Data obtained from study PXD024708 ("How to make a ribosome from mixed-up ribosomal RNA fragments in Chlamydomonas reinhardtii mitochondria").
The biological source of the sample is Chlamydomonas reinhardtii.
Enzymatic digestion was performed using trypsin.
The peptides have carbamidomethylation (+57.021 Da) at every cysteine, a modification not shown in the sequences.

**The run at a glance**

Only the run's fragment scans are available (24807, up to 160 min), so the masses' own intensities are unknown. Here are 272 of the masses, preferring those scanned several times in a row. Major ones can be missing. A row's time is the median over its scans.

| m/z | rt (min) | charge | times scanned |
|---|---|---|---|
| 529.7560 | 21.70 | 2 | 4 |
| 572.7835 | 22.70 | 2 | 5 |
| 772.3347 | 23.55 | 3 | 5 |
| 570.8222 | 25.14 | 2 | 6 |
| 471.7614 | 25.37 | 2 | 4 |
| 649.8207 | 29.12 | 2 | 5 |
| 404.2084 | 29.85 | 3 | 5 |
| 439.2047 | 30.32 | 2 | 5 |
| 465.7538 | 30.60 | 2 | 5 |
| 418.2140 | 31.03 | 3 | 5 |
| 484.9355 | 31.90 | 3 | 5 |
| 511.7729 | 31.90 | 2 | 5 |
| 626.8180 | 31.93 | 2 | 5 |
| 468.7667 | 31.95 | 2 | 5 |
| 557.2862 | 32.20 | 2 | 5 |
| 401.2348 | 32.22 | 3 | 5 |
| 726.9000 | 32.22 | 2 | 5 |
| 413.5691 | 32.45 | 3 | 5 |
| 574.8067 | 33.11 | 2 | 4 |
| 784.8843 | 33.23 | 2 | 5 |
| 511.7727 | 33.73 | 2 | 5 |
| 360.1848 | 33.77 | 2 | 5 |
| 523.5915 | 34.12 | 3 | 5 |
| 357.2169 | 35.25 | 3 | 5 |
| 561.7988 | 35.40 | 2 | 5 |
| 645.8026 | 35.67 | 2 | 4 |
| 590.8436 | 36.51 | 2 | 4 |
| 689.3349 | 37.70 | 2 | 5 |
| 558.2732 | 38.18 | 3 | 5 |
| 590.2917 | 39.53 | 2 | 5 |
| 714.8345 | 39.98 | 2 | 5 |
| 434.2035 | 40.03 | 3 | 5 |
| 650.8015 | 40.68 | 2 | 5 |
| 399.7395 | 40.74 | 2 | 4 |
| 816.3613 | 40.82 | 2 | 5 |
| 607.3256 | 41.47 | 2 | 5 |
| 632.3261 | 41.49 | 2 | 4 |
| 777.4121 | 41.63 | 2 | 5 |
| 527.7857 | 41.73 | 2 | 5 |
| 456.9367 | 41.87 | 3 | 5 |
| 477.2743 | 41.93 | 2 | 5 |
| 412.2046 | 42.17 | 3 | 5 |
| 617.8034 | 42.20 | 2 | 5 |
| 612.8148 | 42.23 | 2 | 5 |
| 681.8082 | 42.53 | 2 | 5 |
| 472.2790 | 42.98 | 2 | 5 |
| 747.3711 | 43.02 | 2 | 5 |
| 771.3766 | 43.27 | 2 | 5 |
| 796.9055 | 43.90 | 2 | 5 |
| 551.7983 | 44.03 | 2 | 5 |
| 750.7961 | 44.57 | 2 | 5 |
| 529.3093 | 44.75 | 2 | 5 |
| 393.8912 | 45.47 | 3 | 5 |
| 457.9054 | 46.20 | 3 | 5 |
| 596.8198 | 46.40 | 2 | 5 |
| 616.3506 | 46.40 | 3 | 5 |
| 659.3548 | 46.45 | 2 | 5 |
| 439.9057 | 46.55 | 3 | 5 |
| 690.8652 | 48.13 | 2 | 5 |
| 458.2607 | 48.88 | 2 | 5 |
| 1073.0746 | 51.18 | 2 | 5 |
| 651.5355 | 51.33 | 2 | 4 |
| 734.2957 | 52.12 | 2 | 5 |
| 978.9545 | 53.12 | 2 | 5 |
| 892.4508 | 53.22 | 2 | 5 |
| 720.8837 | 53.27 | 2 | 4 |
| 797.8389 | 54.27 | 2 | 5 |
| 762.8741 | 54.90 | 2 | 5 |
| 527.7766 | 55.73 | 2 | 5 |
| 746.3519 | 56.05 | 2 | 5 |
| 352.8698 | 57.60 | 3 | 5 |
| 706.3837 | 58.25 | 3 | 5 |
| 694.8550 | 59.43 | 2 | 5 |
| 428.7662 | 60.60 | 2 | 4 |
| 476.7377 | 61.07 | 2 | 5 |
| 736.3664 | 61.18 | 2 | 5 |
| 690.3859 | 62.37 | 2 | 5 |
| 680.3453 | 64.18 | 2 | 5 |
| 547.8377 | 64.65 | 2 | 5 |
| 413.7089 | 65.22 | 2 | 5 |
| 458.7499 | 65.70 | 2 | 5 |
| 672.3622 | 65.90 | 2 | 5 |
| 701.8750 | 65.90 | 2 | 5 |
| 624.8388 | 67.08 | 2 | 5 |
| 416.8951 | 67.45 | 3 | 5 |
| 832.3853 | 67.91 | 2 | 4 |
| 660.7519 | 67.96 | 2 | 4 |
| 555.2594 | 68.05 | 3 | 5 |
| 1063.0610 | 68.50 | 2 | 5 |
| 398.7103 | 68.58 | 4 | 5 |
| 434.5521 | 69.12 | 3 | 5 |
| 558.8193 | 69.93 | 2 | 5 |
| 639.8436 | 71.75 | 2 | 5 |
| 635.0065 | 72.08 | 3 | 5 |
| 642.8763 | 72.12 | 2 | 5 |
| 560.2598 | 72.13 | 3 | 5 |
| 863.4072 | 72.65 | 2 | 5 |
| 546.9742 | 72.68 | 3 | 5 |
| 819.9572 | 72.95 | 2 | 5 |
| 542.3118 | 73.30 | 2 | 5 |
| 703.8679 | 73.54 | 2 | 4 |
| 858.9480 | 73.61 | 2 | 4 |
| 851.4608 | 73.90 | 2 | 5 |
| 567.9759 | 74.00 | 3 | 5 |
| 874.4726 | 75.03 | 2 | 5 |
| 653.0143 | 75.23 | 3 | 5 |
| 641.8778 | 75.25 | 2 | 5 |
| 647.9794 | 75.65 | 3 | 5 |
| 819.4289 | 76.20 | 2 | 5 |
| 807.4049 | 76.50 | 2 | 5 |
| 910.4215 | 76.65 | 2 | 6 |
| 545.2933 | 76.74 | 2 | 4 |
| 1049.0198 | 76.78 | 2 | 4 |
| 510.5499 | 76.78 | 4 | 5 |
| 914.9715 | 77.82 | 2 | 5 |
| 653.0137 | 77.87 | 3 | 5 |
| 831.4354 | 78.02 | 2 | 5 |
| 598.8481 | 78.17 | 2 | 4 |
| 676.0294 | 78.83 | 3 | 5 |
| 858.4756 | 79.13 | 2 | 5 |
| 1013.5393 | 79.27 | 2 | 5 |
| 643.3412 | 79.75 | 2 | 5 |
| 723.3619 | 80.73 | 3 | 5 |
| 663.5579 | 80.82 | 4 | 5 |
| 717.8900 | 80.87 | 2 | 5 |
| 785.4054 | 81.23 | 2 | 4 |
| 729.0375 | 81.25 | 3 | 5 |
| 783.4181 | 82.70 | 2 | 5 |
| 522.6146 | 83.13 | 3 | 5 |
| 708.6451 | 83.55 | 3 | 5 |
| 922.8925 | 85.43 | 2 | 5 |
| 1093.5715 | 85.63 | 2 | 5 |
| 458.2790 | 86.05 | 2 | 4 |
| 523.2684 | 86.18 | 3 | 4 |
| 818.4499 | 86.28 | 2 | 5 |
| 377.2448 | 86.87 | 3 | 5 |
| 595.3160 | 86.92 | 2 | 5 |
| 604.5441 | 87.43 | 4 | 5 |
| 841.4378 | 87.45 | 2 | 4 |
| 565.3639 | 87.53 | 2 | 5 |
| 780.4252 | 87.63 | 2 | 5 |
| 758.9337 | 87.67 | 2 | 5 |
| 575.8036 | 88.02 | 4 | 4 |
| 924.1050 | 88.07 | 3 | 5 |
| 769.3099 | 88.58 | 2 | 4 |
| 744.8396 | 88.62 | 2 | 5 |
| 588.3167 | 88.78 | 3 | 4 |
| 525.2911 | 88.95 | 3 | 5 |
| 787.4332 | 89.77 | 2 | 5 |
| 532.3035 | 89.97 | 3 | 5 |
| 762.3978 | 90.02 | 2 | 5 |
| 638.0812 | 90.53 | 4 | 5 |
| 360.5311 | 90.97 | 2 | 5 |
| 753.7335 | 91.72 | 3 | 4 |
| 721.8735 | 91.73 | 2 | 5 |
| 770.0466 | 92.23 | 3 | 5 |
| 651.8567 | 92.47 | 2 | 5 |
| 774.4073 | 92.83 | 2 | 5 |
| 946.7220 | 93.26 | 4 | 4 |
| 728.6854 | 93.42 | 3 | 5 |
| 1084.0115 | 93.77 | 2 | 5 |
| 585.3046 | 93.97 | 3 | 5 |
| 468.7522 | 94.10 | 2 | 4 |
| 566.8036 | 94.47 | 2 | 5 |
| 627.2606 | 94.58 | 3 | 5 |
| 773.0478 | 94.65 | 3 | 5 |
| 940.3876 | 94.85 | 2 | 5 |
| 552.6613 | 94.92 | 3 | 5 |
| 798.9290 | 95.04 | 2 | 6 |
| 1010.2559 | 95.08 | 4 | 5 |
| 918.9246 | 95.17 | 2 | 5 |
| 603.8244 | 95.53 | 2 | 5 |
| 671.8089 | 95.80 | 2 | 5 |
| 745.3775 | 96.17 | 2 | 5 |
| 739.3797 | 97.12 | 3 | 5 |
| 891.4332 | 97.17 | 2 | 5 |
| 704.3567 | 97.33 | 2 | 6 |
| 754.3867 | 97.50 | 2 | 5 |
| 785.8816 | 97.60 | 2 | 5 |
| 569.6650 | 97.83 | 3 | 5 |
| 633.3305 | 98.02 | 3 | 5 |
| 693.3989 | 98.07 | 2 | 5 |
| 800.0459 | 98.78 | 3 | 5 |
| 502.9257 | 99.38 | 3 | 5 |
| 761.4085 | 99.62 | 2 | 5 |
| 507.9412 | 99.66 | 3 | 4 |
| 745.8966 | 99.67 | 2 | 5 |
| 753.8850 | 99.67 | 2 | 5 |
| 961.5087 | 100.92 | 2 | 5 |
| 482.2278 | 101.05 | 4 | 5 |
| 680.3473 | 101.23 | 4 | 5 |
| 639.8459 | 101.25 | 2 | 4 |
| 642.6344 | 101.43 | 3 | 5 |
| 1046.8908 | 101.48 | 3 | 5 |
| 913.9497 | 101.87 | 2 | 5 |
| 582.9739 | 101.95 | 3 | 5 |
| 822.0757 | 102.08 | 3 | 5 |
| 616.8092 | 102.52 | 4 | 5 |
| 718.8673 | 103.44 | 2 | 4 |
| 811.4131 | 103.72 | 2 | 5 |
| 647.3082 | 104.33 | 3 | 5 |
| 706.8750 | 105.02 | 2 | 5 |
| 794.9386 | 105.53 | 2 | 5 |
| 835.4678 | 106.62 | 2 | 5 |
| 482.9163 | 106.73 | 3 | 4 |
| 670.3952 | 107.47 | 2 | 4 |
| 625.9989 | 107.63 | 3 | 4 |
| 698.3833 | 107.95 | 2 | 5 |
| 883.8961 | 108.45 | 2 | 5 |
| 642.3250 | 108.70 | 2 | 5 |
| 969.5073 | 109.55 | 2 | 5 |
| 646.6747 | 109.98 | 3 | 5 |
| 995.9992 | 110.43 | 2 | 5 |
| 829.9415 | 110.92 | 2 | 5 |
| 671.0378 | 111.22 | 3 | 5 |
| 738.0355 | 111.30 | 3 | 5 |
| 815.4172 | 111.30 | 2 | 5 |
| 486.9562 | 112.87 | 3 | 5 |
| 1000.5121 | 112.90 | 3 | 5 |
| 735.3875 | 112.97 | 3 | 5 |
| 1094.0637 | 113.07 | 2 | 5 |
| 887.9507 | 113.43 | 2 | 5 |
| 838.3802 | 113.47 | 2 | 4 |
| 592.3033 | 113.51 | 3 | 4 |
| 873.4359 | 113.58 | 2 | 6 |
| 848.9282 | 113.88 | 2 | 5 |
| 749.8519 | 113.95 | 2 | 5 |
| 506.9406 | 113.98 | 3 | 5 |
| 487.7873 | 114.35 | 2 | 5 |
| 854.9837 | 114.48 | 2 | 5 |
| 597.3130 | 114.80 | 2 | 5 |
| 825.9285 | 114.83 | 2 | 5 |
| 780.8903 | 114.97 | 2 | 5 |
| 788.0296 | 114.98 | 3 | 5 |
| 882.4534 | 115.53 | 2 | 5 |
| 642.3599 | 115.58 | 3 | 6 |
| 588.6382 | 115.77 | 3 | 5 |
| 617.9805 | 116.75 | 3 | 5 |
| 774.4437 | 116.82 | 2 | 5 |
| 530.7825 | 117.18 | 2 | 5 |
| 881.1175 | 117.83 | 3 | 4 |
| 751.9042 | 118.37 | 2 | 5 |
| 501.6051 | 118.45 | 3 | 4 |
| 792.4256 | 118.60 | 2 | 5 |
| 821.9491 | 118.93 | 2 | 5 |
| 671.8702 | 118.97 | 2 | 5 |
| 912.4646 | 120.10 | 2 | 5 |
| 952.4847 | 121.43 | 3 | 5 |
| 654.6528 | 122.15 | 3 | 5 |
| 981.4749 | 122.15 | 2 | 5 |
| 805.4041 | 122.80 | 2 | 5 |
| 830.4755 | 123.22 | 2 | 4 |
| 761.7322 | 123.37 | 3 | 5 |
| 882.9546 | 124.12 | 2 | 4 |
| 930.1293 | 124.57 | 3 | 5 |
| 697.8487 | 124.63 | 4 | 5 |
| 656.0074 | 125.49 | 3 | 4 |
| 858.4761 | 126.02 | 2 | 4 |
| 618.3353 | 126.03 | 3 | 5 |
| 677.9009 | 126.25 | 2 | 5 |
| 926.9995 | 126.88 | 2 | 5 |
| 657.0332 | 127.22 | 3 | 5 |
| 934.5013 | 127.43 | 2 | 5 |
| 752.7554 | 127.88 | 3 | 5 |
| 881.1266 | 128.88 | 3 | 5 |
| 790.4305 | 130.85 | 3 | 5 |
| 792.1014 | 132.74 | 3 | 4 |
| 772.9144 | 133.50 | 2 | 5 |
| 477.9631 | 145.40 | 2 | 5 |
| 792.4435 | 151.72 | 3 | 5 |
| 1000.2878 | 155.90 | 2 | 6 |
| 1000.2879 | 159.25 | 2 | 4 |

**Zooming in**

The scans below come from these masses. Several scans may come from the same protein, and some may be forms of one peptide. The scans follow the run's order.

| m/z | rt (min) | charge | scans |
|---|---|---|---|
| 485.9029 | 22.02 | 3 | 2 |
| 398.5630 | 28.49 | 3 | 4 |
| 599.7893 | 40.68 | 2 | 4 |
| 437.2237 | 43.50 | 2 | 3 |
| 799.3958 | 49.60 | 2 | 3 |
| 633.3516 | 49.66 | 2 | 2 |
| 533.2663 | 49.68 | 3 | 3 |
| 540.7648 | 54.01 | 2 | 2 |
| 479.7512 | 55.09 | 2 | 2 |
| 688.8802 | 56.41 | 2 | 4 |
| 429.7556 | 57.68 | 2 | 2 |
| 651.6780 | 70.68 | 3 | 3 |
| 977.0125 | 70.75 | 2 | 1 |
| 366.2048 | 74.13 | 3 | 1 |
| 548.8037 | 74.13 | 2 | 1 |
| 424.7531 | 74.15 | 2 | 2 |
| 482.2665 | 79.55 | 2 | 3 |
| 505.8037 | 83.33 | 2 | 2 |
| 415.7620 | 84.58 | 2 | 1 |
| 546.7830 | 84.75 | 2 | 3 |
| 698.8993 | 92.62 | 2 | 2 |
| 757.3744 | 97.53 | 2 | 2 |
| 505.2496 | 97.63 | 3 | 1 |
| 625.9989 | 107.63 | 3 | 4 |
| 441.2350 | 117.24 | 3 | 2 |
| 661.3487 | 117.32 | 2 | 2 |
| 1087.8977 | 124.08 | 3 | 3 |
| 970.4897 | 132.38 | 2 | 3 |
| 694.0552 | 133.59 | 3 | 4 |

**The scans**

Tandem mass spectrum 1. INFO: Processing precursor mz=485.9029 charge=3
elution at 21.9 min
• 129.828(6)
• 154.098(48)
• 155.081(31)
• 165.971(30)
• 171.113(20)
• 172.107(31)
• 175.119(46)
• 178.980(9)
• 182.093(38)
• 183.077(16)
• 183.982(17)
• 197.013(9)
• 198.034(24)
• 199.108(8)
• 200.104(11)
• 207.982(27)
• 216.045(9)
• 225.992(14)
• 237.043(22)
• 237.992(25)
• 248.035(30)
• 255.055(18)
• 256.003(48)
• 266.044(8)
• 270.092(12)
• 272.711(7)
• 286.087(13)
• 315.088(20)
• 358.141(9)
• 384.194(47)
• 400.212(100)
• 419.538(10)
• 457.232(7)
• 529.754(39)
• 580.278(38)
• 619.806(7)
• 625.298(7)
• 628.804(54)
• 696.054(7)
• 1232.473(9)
Best hit: QAPTGSDGPQRADR
Confidence in the match: 0.90
Source protein: Uncharacterized protein (CHLRE_06g254600v5, A0A2K3DM91)
Fragment matches:
155.081	GP internal
171.113	PT-CO internal
172.107	a2
175.119	y1
182.093	b2-H2O
183.077	b2-NH3
199.108	PT internal
200.104	b2
400.212	y7²⁺
419.538	y12³⁺
529.754	y10²⁺
580.278	y11²⁺
628.804	y12²⁺

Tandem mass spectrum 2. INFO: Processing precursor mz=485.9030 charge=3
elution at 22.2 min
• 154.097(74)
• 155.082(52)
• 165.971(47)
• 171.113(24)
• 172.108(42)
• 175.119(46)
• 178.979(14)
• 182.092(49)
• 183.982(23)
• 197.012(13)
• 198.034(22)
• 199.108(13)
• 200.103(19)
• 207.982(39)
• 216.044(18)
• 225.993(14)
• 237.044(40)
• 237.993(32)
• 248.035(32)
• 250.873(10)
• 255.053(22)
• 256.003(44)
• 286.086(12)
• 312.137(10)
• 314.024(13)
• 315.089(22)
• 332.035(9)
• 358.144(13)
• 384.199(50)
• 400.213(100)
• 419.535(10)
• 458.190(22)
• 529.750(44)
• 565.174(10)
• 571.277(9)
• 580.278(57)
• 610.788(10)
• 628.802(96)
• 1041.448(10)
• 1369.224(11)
The same precursor as scan 1 and at about the same time. Recurring here: scan 1's b2, y1, y7²⁺, y10²⁺, y11²⁺, y12²⁺ and y12³⁺.
Best hit: QAPTGSDGPQRADR
Confidence in the match: 0.90
Source protein: Uncharacterized protein (CHLRE_06g254600v5, A0A2K3DM91)
Fragment matches:
172.108	a2
175.119	y1
182.092	b2-H2O
200.103	b2
400.213	y7²⁺
419.535	y12³⁺
458.190	PTGSD internal
529.750	y10²⁺
571.277	y11-H2O²⁺
580.278	y11²⁺
628.802	y12²⁺

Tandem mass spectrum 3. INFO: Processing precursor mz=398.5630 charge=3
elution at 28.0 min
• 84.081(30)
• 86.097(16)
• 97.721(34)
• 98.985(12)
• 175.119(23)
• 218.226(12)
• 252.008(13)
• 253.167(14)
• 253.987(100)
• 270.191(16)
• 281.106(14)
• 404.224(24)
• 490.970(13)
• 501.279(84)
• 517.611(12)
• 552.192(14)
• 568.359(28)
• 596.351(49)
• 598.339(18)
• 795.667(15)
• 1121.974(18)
Best hit: LRPASAPPAASR
Confidence in the match: 0.90
Source protein: Uncharacterized protein (CHLRE_06g254600v5, A0A2K3DM91)
Fragment matches:
86.097	imm. L/I
175.119	y1
253.167	b2-NH3
270.191	b2
404.224	y4
501.279	y5
568.359	a6
596.351	b6
598.339	y6

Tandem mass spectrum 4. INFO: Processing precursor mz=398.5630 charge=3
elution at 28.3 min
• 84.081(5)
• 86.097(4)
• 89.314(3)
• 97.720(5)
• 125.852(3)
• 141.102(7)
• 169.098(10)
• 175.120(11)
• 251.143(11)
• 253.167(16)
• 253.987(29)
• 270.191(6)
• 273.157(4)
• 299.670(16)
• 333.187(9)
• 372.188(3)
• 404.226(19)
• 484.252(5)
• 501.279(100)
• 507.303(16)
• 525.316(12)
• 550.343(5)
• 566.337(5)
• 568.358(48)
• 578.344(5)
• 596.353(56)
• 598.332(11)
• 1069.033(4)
Same precursor as scan 3 and at about the same time. Recurring here: that scan's b2, b6, y1, y4, y5 and y6.
Best hit: LRPASAPPAASR
Confidence in the match: 0.99
Source protein: Uncharacterized protein (CHLRE_06g254600v5, A0A2K3DM91)
Fragment matches:
86.097	imm. L/I
141.102	PA-CO internal
169.098	PA internal
175.120	y1
251.143	y5²⁺
253.167	b2-NH3
270.191	b2
299.670	y6²⁺
333.187	y3
404.226	y4
484.252	y5-NH3
501.279	y5
507.303	b5-H2O
525.316	b5
568.358	a6
578.344	b6-H2O
596.353	b6
598.332	y6

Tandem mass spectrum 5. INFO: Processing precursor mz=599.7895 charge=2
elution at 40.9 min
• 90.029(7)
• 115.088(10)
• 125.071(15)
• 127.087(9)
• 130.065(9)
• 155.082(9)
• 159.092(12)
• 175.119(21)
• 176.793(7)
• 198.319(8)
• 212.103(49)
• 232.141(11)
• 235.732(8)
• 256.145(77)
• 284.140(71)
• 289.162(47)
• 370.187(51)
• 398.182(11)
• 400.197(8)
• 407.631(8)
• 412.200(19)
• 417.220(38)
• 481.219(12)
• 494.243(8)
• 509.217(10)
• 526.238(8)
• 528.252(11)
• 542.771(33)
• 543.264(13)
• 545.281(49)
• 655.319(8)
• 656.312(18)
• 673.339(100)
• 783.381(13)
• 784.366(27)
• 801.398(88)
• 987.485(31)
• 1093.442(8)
Best hit: GGPWQQQQGGR
Confidence in the match: 0.99
Source protein: Uncharacterized protein (CHLRE_06g254600v5, A0A2K3DM91)
Fragment matches:
127.087	GP-CO internal
155.082	GP internal
159.092	imm. W
175.119	y1
212.103	b3
232.141	y2
256.145	PW-CO internal
284.140	PW internal
289.162	y3
370.187	a4
398.182	b4
400.197	y4-NH3
412.200	PWQ internal
417.220	y4
494.243	y8²⁺
509.217	b5-NH3
526.238	b5
528.252	y5-NH3
542.771	y9²⁺
545.281	y5
656.312	y6-NH3
673.339	y6
784.366	y7-NH3
801.398	y7
987.485	y8

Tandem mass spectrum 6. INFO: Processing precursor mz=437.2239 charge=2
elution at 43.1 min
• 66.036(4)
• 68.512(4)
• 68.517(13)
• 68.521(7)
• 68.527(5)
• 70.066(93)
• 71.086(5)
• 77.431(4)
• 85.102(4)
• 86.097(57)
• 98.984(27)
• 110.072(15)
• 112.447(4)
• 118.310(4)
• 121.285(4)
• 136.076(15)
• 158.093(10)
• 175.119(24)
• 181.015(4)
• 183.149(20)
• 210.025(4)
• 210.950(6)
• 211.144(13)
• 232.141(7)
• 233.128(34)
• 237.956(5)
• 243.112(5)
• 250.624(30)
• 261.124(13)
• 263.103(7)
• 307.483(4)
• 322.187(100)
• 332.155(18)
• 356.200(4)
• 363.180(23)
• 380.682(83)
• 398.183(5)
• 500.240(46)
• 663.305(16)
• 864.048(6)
Best hit: LPYHMGR
Confidence in the match: 0.99
Source protein: Uncharacterized protein (CHLRE_06g254600v5, A0A2K3DM91)
Fragment matches:
70.066	imm. P
86.097	imm. L/I
110.072	imm. H
136.076	imm. Y
158.093	y1-NH3
175.119	y1
183.149	a2
211.144	b2
232.141	y2
233.128	PY-CO internal
250.624	y4²⁺
261.124	PY internal
332.155	y5²⁺
356.200	b3-H2O
363.180	y3
380.682	y6²⁺
398.183	PYH internal
500.240	y4
663.305	y5

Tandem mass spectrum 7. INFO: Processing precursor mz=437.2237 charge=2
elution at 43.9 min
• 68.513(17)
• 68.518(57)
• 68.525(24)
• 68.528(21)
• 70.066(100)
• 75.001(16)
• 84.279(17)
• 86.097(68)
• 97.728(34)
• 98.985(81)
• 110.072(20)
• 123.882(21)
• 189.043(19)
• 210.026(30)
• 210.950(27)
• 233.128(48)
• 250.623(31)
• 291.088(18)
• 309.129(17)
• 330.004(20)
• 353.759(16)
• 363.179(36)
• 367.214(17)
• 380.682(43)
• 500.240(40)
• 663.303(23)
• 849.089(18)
Same precursor as scan 6. Shared peaks include scan 6's y3, y4, y4²⁺, y5 and y6²⁺.
Best hit: LPYHMGR
Confidence in the match: 0.95
Source protein: Uncharacterized protein (CHLRE_06g254600v5, A0A2K3DM91)
Fragment matches:
70.066	imm. P
86.097	imm. L/I
110.072	imm. H
250.623	y4²⁺
363.179	y3
380.682	y6²⁺
500.240	y4
663.303	y5

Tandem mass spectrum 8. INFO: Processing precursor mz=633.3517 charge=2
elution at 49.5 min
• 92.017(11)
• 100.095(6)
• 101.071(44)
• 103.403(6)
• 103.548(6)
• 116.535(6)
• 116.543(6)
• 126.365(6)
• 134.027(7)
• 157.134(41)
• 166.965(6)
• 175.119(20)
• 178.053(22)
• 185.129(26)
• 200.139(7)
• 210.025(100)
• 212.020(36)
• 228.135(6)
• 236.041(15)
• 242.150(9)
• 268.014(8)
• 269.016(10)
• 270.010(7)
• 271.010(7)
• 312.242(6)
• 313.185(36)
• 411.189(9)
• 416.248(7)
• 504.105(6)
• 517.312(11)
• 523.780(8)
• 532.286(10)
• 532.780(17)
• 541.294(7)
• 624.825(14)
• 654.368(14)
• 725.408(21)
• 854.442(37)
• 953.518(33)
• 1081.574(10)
Best hit: ALQVEAHTQLR
Confidence in the match: 0.99
Source protein: Uncharacterized protein (CHLRE_06g254600v5, A0A2K3DM91)
Fragment matches:
101.071	imm. Q
157.134	a2
175.119	y1
185.129	b2
200.139	QV-CO internal
228.135	QV internal
242.150	LQ internal
313.185	b3
517.312	y4
532.286	y9-H2O²⁺
532.780	y9-NH3²⁺
541.294	b5
654.368	y5
725.408	y6
854.442	y7
953.518	y8
1081.574	y9

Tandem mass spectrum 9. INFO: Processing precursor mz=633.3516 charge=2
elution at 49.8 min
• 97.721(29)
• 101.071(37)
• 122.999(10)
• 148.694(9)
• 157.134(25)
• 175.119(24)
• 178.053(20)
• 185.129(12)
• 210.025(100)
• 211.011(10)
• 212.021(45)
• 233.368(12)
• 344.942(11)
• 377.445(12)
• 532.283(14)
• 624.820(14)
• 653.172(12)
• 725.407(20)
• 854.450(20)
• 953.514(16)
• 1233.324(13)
The same precursor as scan 8 and at about the same time. Recurring here: scan 8's b2, y1, y6, y7 and y8.
Best hit: ALQVEAHTQLR
Confidence in the match: 0.99
Source protein: Uncharacterized protein (CHLRE_06g254600v5, A0A2K3DM91)
Fragment matches:
101.071	imm. Q
157.134	a2
175.119	y1
185.129	b2
532.283	y9-H2O²⁺
725.407	y6
854.450	y7
953.514	y8

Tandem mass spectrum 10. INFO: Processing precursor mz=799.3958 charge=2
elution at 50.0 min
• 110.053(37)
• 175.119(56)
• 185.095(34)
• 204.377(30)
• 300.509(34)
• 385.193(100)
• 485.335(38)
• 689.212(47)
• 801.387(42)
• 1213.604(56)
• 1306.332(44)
Best hit: GGGGRPPFAPSGPGSGSR
Confidence in the match: 0.60
Also possible: other [0.40]
Source protein: Uncharacterized protein (CHLRE_06g254600v5, A0A2K3DM91), if the peptide is right
Fragment matches:
175.119	y1
385.193	b5
801.387	y9
1213.604	y13

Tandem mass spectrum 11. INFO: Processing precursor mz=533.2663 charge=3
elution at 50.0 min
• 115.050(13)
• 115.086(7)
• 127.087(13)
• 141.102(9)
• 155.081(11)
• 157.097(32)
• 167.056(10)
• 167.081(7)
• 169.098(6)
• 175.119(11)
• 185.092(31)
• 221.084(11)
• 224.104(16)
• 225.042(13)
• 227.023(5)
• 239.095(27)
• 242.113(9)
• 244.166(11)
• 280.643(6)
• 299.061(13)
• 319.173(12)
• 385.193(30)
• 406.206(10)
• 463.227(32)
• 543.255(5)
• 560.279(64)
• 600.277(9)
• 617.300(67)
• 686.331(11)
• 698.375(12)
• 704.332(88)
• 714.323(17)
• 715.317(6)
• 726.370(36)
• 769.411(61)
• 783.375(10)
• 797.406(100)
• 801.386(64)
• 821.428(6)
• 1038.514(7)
Best hit: GGGGRPPFAPSGPGSGSR
Confidence in the match: 0.99
Source protein: Uncharacterized protein (CHLRE_06g254600v5, A0A2K3DM91)
Fragment matches:
115.050	b2
127.087	GP-CO internal
141.102	AP-CO internal
155.081	GP internal
157.097	PS-CO internal
167.081	PS-H2O internal
169.098	AP internal
175.119	y1
185.092	PS internal
224.104	PSG-H2O internal
242.113	PSG internal
280.643	y6²⁺
319.173	y3
385.193	b5
406.206	y4
463.227	y5
543.255	y6-NH3
560.279	y6
600.277	y7-NH3
617.300	y7
698.375	a8
704.332	y8
726.370	b8
769.411	a9
783.375	y9-H2O
797.406	b9
801.386	y9
1038.514	b12

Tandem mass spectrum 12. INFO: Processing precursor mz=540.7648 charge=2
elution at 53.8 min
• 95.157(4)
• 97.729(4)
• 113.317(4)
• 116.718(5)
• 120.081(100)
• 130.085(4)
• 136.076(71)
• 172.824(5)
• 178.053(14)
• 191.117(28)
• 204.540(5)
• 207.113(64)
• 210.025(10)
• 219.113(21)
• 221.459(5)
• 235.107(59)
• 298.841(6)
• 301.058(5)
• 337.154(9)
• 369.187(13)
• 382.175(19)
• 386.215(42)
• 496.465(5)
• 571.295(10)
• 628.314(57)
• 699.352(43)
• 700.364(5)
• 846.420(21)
Best hit: YAFAGGQPGGR
Confidence in the match: 0.99
Source protein: Uncharacterized protein (CHLRE_06g254600v5, A0A2K3DM91)
Fragment matches:
120.081	imm. F
136.076	imm. Y
191.117	AF-CO internal
207.113	a2
219.113	AF internal
235.107	b2
369.187	y4-NH3
382.175	b3
386.215	y4
571.295	y6
628.314	y7
699.352	y8
846.420	y9

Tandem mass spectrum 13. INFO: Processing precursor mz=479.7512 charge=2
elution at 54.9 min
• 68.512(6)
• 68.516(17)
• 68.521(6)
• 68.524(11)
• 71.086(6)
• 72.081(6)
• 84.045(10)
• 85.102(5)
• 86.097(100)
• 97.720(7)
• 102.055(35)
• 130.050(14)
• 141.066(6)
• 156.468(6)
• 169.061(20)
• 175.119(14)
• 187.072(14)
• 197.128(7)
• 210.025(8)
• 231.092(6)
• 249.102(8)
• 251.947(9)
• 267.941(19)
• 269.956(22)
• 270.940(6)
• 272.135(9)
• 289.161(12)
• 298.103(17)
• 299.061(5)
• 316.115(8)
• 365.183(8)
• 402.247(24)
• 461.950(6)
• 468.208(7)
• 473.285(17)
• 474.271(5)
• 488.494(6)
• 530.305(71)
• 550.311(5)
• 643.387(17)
Best hit: EGELGALNR
Confidence in the match: 0.99
Source protein: Uncharacterized protein (CHLRE_06g254600v5, A0A2K3DM91)
Fragment matches:
84.045	imm. E-H2O
86.097	imm. L/I
102.055	a1
169.061	b2-H2O
175.119	y1
187.072	b2
272.135	y2-NH3
289.161	y2
298.103	b3-H2O
316.115	b3
402.247	y3
468.208	b5-H2O
473.285	y4
530.305	y5
643.387	y6

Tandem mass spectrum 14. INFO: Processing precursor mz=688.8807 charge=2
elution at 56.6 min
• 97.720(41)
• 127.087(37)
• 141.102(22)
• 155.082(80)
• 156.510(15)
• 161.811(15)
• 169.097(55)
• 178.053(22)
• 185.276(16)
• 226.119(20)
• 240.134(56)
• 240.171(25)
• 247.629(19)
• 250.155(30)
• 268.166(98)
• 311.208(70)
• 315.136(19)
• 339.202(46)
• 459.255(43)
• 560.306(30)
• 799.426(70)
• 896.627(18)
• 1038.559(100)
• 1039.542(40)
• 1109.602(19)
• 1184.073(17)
Best hit: GPLAPAAPAATPAGSK
Confidence in the match: 0.90
Source protein: Uncharacterized protein (CHLRE_06g254600v5, A0A2K3DM91)
Fragment matches:
127.087	a2
141.102	AP-CO internal
155.082	b2
169.097	AP internal
226.119	PAG internal
240.134	APA internal
240.171	a3
250.155	b3-H2O
268.166	b3
311.208	a4
339.202	b4
459.255	y5
560.306	y6
799.426	y9
1038.559	y12
1109.602	y13

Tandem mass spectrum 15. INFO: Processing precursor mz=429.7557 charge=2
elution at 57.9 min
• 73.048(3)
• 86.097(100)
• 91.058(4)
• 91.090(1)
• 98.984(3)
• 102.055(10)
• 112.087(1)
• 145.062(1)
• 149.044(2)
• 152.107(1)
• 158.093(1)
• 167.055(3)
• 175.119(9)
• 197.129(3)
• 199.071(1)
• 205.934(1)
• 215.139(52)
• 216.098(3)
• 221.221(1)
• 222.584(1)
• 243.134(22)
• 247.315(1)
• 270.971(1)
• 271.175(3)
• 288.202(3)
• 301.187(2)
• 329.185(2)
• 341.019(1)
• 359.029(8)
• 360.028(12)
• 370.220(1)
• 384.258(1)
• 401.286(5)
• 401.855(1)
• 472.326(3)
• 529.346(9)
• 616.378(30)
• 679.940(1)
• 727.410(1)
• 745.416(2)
Best hit: LESGALLR
Confidence in the match: 0.99
Source protein: Uncharacterized protein (CHLRE_06g254600v5, A0A2K3DM91)
Fragment matches:
86.097	imm. L/I
102.055	imm. E
112.087	imm. R-NH3
145.062	SG internal
158.093	y1-NH3
175.119	y1
215.139	a2
216.098	SGA internal
243.134	b2
271.175	y2-NH3
288.202	y2
329.185	SGAL internal
384.258	y3-NH3
401.286	y3
472.326	y4
529.346	y5
616.378	y6
727.410	y7-H2O
745.416	y7

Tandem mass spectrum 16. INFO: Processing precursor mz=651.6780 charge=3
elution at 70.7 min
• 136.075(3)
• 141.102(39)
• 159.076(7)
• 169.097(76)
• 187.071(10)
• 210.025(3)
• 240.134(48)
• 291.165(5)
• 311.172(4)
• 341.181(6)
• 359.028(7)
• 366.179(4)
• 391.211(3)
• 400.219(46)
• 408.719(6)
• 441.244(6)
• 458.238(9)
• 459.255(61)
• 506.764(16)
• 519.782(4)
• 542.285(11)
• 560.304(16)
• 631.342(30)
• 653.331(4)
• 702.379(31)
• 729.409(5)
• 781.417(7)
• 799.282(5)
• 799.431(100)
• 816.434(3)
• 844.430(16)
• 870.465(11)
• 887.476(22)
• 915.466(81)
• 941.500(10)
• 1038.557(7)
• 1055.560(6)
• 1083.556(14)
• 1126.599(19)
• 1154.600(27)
Against scan 14, the neutral mass is about 576.27 Da heavier. Shared peaks include that scan's y5, y6, y9 and y12. Shifted by that mass: that scan's b3 to 844.430 (b8 here), b4 to 915.466 (b9 here).
Best hit: DAAYRGPLAPAAPAATPAGSK
Confidence in the match: 0.99
Source protein: Uncharacterized protein (CHLRE_06g254600v5, A0A2K3DM91)
Fragment matches:
136.075	imm. Y
141.102	AP-CO internal
159.076	a2
169.097	AP internal
187.071	b2
240.134	APA internal
291.165	y3
311.172	APAA internal
341.181	PAAT internal
366.179	b7²⁺
391.211	y9-H2O²⁺
400.219	y9²⁺
441.244	y5-H2O
458.238	b9²⁺
459.255	y5
506.764	b10²⁺
519.782	y12²⁺
542.285	b11²⁺
560.304	y6
631.342	y7
653.331	b14-NH3²⁺
702.379	y8
781.417	y9-H2O
799.431	y9
816.434	a8
844.430	b8
870.465	y10
887.476	a9
915.466	b9
941.500	y11
1038.557	y12
1055.560	a11
1083.556	b11
1126.599	a12
1154.600	b12

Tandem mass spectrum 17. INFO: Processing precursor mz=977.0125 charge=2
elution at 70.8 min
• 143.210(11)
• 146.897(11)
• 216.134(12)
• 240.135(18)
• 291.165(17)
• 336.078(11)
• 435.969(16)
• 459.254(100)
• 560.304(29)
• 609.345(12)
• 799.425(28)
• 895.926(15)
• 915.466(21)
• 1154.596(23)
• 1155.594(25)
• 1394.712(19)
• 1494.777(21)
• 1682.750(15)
Same neutral mass as scan 16, at another charge and at about the same time. The peaks in common include that scan's b9, b12, y3, y5, y6 and y9.
Best hit: DAAYRGPLAPAAPAATPAGSK
Confidence in the match: 0.90
Source protein: Uncharacterized protein (CHLRE_06g254600v5, A0A2K3DM91)
Fragment matches:
216.134	y2-H2O
240.135	APA internal
291.165	y3
459.254	y5
560.304	y6
799.425	y9
915.466	b9
1154.596	b12
1155.594	b12+i
1494.777	b16

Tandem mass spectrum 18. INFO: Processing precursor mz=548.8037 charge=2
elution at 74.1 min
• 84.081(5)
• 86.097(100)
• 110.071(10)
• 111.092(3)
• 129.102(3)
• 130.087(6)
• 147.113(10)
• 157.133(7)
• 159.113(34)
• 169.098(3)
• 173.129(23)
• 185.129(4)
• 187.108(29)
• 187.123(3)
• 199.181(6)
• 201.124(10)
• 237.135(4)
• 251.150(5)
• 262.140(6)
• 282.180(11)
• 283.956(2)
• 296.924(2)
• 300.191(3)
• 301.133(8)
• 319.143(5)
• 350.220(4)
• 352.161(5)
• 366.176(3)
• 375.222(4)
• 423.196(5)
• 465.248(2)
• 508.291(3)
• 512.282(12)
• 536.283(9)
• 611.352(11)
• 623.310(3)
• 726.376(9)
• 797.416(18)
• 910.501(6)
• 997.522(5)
Best hit: VSLADVHLDK
Confidence in the match: 0.99
Source protein: Uncharacterized protein (CHLRE_06g254600v5, A0A2K3DM91)
Fragment matches:
84.081	imm. K-NH3
86.097	imm. L/I
110.071	imm. H
129.102	y1-H2O
130.087	y1-NH3
147.113	y1
157.133	LA-CO internal
159.113	a2
169.098	b2-H2O
173.129	SL-CO internal
185.129	LA internal
187.108	b2
201.124	SL internal
237.135	VH internal
251.150	HL internal
262.140	y2
282.180	b3-H2O
300.191	b3
350.220	VHL internal
352.161	DVH internal
366.176	HLD internal
375.222	y3
423.196	ADVH internal
465.248	DVHL internal
512.282	y4
611.352	y5
726.376	y6
797.416	y7
910.501	y8
997.522	y9

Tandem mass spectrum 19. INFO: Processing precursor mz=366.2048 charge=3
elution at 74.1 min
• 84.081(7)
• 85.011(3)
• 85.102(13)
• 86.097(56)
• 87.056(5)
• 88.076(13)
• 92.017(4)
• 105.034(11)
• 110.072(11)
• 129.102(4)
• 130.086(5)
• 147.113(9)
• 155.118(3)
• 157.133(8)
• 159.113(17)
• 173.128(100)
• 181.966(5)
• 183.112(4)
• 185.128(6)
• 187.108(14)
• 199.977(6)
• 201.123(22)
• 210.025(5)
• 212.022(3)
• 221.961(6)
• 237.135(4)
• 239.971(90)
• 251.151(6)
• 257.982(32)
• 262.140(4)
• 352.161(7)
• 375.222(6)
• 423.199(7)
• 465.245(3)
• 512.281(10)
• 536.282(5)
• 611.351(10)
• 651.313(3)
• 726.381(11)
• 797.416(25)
Same neutral mass as scan 18, in a different charge state and at about the same time. Recurring here: that scan's b2, y1, y2, y3, y4, y5, y6 and y7.
Best hit: VSLADVHLDK
Confidence in the match: 0.99
Source protein: Uncharacterized protein (CHLRE_06g254600v5, A0A2K3DM91)
Fragment matches:
84.081	imm. K-NH3
86.097	imm. L/I
110.072	imm. H
129.102	y1-H2O
130.086	y1-NH3
147.113	y1
159.113	a2
187.108	b2
262.140	y2
352.161	DVH internal
375.222	y3
423.199	ADVH internal
465.245	DVHL internal
512.281	y4
611.351	y5
726.381	y6
797.416	y7

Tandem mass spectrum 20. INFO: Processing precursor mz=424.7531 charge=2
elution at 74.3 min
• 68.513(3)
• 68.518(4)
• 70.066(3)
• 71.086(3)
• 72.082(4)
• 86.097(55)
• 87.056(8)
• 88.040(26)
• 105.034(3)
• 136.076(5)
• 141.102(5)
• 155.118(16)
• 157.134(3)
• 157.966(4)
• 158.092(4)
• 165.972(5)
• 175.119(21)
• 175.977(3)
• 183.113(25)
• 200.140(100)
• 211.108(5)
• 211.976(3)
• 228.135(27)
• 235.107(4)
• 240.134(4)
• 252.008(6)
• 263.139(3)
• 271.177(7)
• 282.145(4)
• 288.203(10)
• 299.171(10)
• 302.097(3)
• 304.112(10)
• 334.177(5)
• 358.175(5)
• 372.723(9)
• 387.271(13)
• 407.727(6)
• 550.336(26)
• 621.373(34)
Best hit: NLAYVLR
Confidence in the match: 0.98
Source protein: Uncharacterized protein (CHLRE_06g254600v5, A0A2K3DM91)
Fragment matches:
72.082	imm. V
86.097	imm. L/I
87.056	a1
136.076	imm. Y
158.092	y1-NH3
175.119	y1
200.140	a2
211.108	b2-NH3
228.135	b2
235.107	AY internal
263.139	YV internal
271.177	a3
282.145	b3-NH3
288.203	y2
299.171	b3
334.177	AYV internal
387.271	y3
550.336	y4
621.373	y5

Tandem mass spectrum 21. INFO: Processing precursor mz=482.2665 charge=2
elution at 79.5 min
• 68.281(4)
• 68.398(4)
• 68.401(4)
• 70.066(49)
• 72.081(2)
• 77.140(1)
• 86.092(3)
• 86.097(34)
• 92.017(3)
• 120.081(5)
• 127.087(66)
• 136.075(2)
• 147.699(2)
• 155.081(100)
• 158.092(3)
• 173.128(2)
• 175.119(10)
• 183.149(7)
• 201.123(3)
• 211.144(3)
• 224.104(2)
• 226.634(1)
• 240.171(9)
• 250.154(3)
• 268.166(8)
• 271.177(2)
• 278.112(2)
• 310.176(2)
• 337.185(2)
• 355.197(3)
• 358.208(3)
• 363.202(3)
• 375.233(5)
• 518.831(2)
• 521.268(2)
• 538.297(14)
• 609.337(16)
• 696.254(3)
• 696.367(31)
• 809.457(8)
Best hit: GPLSAYSLR
Confidence in the match: 0.99
Source protein: Uncharacterized protein (CHLRE_06g254600v5, A0A2K3DM91)
Fragment matches:
70.066	imm. P
86.097	imm. L/I
127.087	a2
136.075	imm. Y
155.081	b2
158.092	y1-NH3
173.128	LS-CO internal
175.119	y1
183.149	PL-CO internal
201.123	LS internal
211.144	PL internal
240.171	a3
250.154	b3-H2O
268.166	b3
271.177	y2-NH3
337.185	b4-H2O
355.197	b4
358.208	y3-NH3
375.233	y3
521.268	y4-NH3
538.297	y4
609.337	y5
696.367	y6
809.457	y7

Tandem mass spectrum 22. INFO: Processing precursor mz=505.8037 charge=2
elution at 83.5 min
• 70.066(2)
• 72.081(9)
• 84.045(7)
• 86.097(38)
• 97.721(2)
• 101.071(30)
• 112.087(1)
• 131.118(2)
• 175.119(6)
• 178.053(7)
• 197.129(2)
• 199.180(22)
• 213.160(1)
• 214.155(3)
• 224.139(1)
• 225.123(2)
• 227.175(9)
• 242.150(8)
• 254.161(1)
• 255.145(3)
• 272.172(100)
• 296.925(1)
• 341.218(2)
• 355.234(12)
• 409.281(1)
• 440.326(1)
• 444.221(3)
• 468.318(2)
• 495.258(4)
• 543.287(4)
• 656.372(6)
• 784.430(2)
Best hit: LLQLVGDPR
Confidence in the match: 0.99
Source protein: Uncharacterized protein (CHLRE_06g254600v5, A0A2K3DM91)
Fragment matches:
70.066	imm. P
72.081	imm. V
84.045	imm. Q-NH3
86.097	imm. L/I
101.071	imm. Q
112.087	imm. R-NH3
175.119	y1
199.180	a2
213.160	LV internal
214.155	LQ-CO internal
227.175	b2
242.150	LQ internal
254.161	y2-H2O
255.145	y2-NH3
272.172	y2
341.218	QLV internal
355.234	b3
440.326	a4
444.221	y4
468.318	b4
543.287	y5
656.372	y6
784.430	y7

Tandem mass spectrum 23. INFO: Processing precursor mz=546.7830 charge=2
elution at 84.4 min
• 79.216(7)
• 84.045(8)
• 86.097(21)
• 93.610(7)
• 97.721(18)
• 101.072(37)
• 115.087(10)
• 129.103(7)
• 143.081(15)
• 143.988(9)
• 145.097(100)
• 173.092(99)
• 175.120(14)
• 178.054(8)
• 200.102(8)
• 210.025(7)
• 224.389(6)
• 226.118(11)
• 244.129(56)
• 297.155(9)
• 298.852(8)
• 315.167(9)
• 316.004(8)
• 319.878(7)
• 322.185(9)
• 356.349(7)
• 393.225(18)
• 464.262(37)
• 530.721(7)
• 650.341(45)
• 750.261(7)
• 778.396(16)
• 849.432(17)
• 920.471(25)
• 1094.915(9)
Best hit: TAAAQWAAFR
Confidence in the match: 0.99
Source protein: Uncharacterized protein (CHLRE_06g254600v5, A0A2K3DM91)
Fragment matches:
84.045	imm. Q-NH3
101.072	imm. Q
115.087	AA-CO internal
143.081	AA internal
145.097	a2
173.092	b2
175.120	y1
200.102	AQ internal
226.118	b3-H2O
244.129	b3
297.155	b4-H2O
315.167	b4
322.185	y2
393.225	y3
464.262	y4
650.341	y5
778.396	y6
849.432	y7
920.471	y8

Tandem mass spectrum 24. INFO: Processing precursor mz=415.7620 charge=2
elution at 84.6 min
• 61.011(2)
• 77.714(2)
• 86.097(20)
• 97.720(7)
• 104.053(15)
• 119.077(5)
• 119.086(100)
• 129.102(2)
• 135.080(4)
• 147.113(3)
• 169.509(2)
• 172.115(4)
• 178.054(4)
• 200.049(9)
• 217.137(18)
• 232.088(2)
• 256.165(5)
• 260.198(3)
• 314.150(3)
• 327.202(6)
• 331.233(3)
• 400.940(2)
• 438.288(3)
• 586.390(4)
Best hit: MLAALALK
Confidence in the match: 0.98
Source protein: Uncharacterized protein (CHLRE_06g254600v5, A0A2K3DM91)
Fragment matches:
86.097	imm. L/I
104.053	imm. M
129.102	y1-H2O
147.113	y1
217.137	a2
256.165	LAA internal
260.198	y2
327.202	AALA internal
331.233	y3
586.390	y6

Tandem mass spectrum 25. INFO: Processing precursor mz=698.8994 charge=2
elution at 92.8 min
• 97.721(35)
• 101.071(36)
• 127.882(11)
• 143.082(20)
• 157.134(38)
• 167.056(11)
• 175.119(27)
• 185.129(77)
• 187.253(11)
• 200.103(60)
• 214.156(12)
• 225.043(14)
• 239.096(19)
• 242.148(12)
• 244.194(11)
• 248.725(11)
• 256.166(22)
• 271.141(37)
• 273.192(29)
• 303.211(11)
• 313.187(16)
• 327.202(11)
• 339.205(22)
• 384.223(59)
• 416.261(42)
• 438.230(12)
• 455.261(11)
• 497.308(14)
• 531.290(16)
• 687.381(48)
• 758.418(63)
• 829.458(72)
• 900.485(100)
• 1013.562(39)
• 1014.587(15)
Best hit: LAAQLAAAGVDLQR
Confidence in the match: 0.99
Source protein: Uncharacterized protein (CHLRE_06g254600v5, A0A2K3DM91)
Fragment matches:
101.071	imm. Q
143.082	AA internal
157.134	a2
175.119	y1
185.129	b2
200.103	AQ internal
214.156	QL-CO internal
242.148	QL internal
256.166	b3
271.141	AAQ internal
313.187	AQL internal
327.202	LAAA internal
384.223	b4
416.261	y3
497.308	b5
531.290	y4
687.381	y6
758.418	y7
829.458	y8
900.485	y9
1013.562	y10

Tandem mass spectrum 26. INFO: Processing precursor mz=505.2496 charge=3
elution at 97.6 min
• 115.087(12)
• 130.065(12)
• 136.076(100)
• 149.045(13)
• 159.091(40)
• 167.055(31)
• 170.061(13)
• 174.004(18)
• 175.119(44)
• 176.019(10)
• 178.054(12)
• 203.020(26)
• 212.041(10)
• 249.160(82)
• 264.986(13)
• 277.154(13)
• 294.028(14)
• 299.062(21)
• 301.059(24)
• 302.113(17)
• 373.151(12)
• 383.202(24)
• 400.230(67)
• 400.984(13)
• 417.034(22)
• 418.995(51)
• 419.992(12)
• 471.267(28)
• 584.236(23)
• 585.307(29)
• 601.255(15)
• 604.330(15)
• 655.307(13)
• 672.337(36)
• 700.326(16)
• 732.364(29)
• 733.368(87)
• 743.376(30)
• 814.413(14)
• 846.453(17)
Best hit: WDALDVAASNAPQR
Confidence in the match: 0.99
Source protein: Uncharacterized protein (CHLRE_06g254600v5, A0A2K3DM91)
Fragment matches:
159.091	imm. W
175.119	y1
302.113	b2
373.151	b3
383.202	y3-NH3
400.230	y3
471.267	y4
585.307	y5
601.255	b5
655.307	y6-NH3
672.337	y6
700.326	b6
743.376	y7
814.413	y8

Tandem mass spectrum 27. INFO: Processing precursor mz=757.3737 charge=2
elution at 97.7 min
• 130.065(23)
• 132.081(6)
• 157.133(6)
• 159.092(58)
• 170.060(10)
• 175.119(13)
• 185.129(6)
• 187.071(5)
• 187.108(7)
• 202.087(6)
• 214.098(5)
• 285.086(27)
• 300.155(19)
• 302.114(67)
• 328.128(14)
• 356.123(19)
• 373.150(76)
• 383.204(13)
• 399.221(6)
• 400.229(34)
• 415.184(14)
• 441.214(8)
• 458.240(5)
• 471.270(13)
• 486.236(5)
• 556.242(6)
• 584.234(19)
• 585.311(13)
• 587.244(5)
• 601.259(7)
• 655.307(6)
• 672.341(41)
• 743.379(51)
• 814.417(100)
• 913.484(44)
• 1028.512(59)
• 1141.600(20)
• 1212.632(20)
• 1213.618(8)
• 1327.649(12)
The same neutral mass as scan 26, at another charge and at about the same time. The peaks in common include that scan's b5, y1, y3, y4, y5, y6, y7 and y8.
Best hit: WDALDVAASNAPQR
Confidence in the match: 0.99
Source protein: Uncharacterized protein (CHLRE_06g254600v5, A0A2K3DM91)
Fragment matches:
157.133	AL-CO internal
159.092	imm. W
175.119	y1
185.129	AL internal
187.071	DA internal
300.155	DAL internal
302.114	b2
373.150	b3
383.204	y3-NH3
399.221	ALDV internal
400.229	y3
415.184	DALD internal
458.240	a4
471.270	y4
486.236	b4
585.311	y5
601.259	b5
672.341	y6
743.379	y7
814.417	y8
913.484	y9
1028.512	y10
1141.600	y11
1212.632	y12
1327.649	y13

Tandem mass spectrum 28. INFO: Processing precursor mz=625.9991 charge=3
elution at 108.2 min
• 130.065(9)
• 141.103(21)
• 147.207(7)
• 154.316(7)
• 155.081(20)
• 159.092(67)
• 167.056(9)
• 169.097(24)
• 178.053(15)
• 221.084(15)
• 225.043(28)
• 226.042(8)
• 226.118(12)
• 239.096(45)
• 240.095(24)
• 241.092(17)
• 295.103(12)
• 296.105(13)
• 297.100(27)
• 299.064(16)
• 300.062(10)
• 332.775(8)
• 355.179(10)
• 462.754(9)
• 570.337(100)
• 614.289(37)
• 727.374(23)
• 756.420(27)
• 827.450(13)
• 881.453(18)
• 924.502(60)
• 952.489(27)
Best hit: LRDNDLPGAPAWPANLR
Confidence in the match: 0.90
Source protein: Uncharacterized protein (CHLRE_06g254600v5, A0A2K3DM91)
Fragment matches:
141.103	AP-CO internal
155.081	PG internal
159.092	imm. W
169.097	AP internal
226.118	PGA internal
355.179	b6-H2O²⁺
462.754	y8²⁺
570.337	y5
614.289	b5
727.374	b6
756.420	y6
827.450	y7
881.453	b8
924.502	y8
952.489	b9

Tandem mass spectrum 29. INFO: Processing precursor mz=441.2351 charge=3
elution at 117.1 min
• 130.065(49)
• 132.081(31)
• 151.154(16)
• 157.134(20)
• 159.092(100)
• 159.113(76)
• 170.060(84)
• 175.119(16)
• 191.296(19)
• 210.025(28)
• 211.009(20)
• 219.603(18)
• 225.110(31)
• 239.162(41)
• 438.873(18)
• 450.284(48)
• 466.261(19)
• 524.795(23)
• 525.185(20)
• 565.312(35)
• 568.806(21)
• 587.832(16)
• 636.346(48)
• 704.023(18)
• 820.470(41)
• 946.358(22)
Best hit: WSVEALADKFR
Confidence in the match: 0.99
Source protein: Uncharacterized protein (CHLRE_06g254600v5, A0A2K3DM91)
Fragment matches:
159.092	imm. W
175.119	y1
450.284	y3
524.795	y9²⁺
565.312	y4
636.346	y5
820.470	y7

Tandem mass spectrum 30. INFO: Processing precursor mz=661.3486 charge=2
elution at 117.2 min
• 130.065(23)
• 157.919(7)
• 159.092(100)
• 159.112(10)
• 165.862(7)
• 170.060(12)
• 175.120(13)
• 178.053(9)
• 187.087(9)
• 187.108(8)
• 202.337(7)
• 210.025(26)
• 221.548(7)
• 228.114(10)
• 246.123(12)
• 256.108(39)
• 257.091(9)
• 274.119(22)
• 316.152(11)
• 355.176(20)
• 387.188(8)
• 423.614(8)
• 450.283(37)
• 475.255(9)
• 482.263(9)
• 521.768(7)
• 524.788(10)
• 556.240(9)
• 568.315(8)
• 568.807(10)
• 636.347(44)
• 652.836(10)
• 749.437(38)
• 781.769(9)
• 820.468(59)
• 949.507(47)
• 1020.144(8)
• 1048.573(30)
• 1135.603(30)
The same neutral mass as scan 29, in a different charge state and at about the same time. Recurring here: scan 29's y1, y3, y5, y7 and y9²⁺.
Best hit: WSVEALADKFR
Confidence in the match: 0.99
Source protein: Uncharacterized protein (CHLRE_06g254600v5, A0A2K3DM91)
Fragment matches:
159.092	imm. W
159.112	SV-CO internal
175.120	y1
187.108	SV internal
246.123	a2
256.108	b2-H2O
274.119	b2
316.152	SVE internal
355.176	b3-H2O
387.188	SVEA internal
450.283	y3
475.255	y8²⁺
524.788	y9²⁺
568.315	y10²⁺
636.347	y5
652.836	prec-NH3²⁺
749.437	y6
820.468	y7
949.507	y8
1048.573	y9
1135.603	y10

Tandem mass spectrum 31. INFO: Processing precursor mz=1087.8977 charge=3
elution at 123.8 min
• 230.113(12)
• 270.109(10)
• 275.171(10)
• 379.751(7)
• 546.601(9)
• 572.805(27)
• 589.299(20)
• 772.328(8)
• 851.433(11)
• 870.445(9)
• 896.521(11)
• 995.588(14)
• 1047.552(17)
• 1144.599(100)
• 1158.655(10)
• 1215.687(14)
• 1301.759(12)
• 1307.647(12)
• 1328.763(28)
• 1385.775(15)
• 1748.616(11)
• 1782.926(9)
Best hit: TELTRPVVVYGIGPDGATQYPPVYVAAGDGAK
Confidence in the match: 0.90
Source protein: Uncharacterized protein (CHLRE_06g254600v5, A0A2K3DM91)
Fragment matches:
230.113	TQ internal
270.109	GPD internal
275.171	y3
572.805	y12²⁺
589.299	y7
851.433	y9
896.521	b8
995.588	b9
1047.552	y11
1144.599	y12
1158.655	b10
1215.687	b11
1307.647	y13
1328.763	b12
1385.775	b13

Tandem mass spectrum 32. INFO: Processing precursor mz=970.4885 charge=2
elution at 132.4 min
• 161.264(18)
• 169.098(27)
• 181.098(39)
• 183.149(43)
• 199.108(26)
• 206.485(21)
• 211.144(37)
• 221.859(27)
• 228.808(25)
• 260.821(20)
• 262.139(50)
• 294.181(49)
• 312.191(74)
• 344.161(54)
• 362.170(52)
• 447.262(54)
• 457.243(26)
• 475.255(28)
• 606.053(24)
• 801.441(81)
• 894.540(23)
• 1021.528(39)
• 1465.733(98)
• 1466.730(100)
Best hit: LPTYPAFEGYPLSELDK
Confidence in the match: 0.90
Source protein: Uncharacterized protein (CHLRE_06g254600v5, A0A2K3DM91)
Fragment matches:
169.098	PA internal
181.098	PT-H2O internal
183.149	a2
199.108	PT internal
211.144	b2
262.139	y2
294.181	b3-H2O
312.191	b3
344.161	PTY-H2O internal
362.170	PTY internal
447.262	a4
457.243	b4-H2O
475.255	b4
801.441	y7
1021.528	y9
1465.733	y13
1466.730	y13+i

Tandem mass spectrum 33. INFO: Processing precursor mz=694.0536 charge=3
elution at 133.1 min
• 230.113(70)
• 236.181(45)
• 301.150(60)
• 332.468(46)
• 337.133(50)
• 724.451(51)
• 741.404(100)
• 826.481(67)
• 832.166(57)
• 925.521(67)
Best hit: TQAALLSALRPHGFDAAALR with an M+1 precursor
Confidence in the match: 0.60
Also possible: other [0.40]
Source protein: Uncharacterized protein (CHLRE_06g254600v5, A0A2K3DM91), if the peptide is right
Fragment matches:
230.113	b2
301.150	b3
741.404	y14²⁺
925.521	y18²⁺

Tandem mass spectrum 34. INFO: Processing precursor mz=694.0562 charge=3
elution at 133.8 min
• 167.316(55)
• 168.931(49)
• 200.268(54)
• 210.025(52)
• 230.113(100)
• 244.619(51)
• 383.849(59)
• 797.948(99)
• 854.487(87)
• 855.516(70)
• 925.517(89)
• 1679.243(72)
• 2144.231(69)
Best hit: TQAALLSALRPHGFDAAALR with an M+1 precursor
Confidence in the match: 0.60
Also possible: other [0.40]
Source protein: Uncharacterized protein (CHLRE_06g254600v5, A0A2K3DM91), if the peptide is right
Fragment matches:
230.113	b2
797.948	y15²⁺
854.487	y16²⁺
925.517	y18²⁺

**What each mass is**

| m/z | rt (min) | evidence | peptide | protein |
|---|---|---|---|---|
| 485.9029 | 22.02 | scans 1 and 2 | QAPTGSDGPQRADR | Uncharacterized protein (A0A2K3DM91) |
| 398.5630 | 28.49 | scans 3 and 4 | LRPASAPPAASR | Uncharacterized protein (A0A2K3DM91) |
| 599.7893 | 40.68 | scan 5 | GGPWQQQQGGR | Uncharacterized protein (A0A2K3DM91) |
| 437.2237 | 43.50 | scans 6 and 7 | LPYHMGR | Uncharacterized protein (A0A2K3DM91) |
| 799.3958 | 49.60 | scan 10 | GGGGRPPFAPSGPGSGSR (uncertain) | Uncharacterized protein (A0A2K3DM91), if the peptide is right |
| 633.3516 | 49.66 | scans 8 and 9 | ALQVEAHTQLR | Uncharacterized protein (A0A2K3DM91) |
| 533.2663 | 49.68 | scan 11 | GGGGRPPFAPSGPGSGSR | Uncharacterized protein (A0A2K3DM91) |
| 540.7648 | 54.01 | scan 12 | YAFAGGQPGGR | Uncharacterized protein (A0A2K3DM91) |
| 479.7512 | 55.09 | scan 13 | EGELGALNR | Uncharacterized protein (A0A2K3DM91) |
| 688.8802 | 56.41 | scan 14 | GPLAPAAPAATPAGSK | Uncharacterized protein (A0A2K3DM91) |
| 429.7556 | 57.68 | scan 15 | LESGALLR | Uncharacterized protein (A0A2K3DM91) |
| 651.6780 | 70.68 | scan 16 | DAAYRGPLAPAAPAATPAGSK | Uncharacterized protein (A0A2K3DM91) |
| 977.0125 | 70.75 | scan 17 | DAAYRGPLAPAAPAATPAGSK | Uncharacterized protein (A0A2K3DM91) |
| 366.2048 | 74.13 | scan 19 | VSLADVHLDK | Uncharacterized protein (A0A2K3DM91) |
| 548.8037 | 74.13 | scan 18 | VSLADVHLDK | Uncharacterized protein (A0A2K3DM91) |
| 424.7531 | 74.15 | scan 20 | NLAYVLR | Uncharacterized protein (A0A2K3DM91) |
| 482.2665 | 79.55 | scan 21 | GPLSAYSLR | Uncharacterized protein (A0A2K3DM91) |
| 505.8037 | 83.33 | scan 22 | LLQLVGDPR | Uncharacterized protein (A0A2K3DM91) |
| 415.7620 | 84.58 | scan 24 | MLAALALK | Uncharacterized protein (A0A2K3DM91) |
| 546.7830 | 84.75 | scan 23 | TAAAQWAAFR | Uncharacterized protein (A0A2K3DM91) |
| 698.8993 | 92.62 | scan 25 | LAAQLAAAGVDLQR | Uncharacterized protein (A0A2K3DM91) |
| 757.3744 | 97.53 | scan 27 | WDALDVAASNAPQR | Uncharacterized protein (A0A2K3DM91) |
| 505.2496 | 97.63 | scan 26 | WDALDVAASNAPQR | Uncharacterized protein (A0A2K3DM91) |
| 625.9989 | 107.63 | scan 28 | LRDNDLPGAPAWPANLR | Uncharacterized protein (A0A2K3DM91) |
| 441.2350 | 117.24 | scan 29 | WSVEALADKFR | Uncharacterized protein (A0A2K3DM91) |
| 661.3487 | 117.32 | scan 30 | WSVEALADKFR | Uncharacterized protein (A0A2K3DM91) |
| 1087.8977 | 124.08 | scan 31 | TELTRPVVVYGIGPDGATQYPPVYVAAGDGAK | Uncharacterized protein (A0A2K3DM91) |
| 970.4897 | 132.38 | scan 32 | LPTYPAFEGYPLSELDK | Uncharacterized protein (A0A2K3DM91) |
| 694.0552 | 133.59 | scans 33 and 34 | TQAALLSALRPHGFDAAALR with an M+1 precursor (uncertain) | Uncharacterized protein (A0A2K3DM91), if the peptide is right |

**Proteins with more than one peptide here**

- Scans 1, 2, 3, 4, 5, 6, 7, 8, 9, 11, 12, 13, 14, 15, 16, 17, 18, 19, 20, 21, 22, 23, 24, 25, 26, 27, 28, 29, 30, 31 and 32: 23 peptides of Uncharacterized protein (CHLRE_06g254600v5, A0A2K3DM91). These scans cover residues 78-91, 144-154, 187-204, 211-233, 266-276, 290-296, 303-313, 319-326, 333-359, 366-377, 589-602, 606-626, 775-785, 861-877, 880-888, 894-903, 917-965 and 985-991 of its 999 residues. Scans 10, 33 and 34 may belong here too.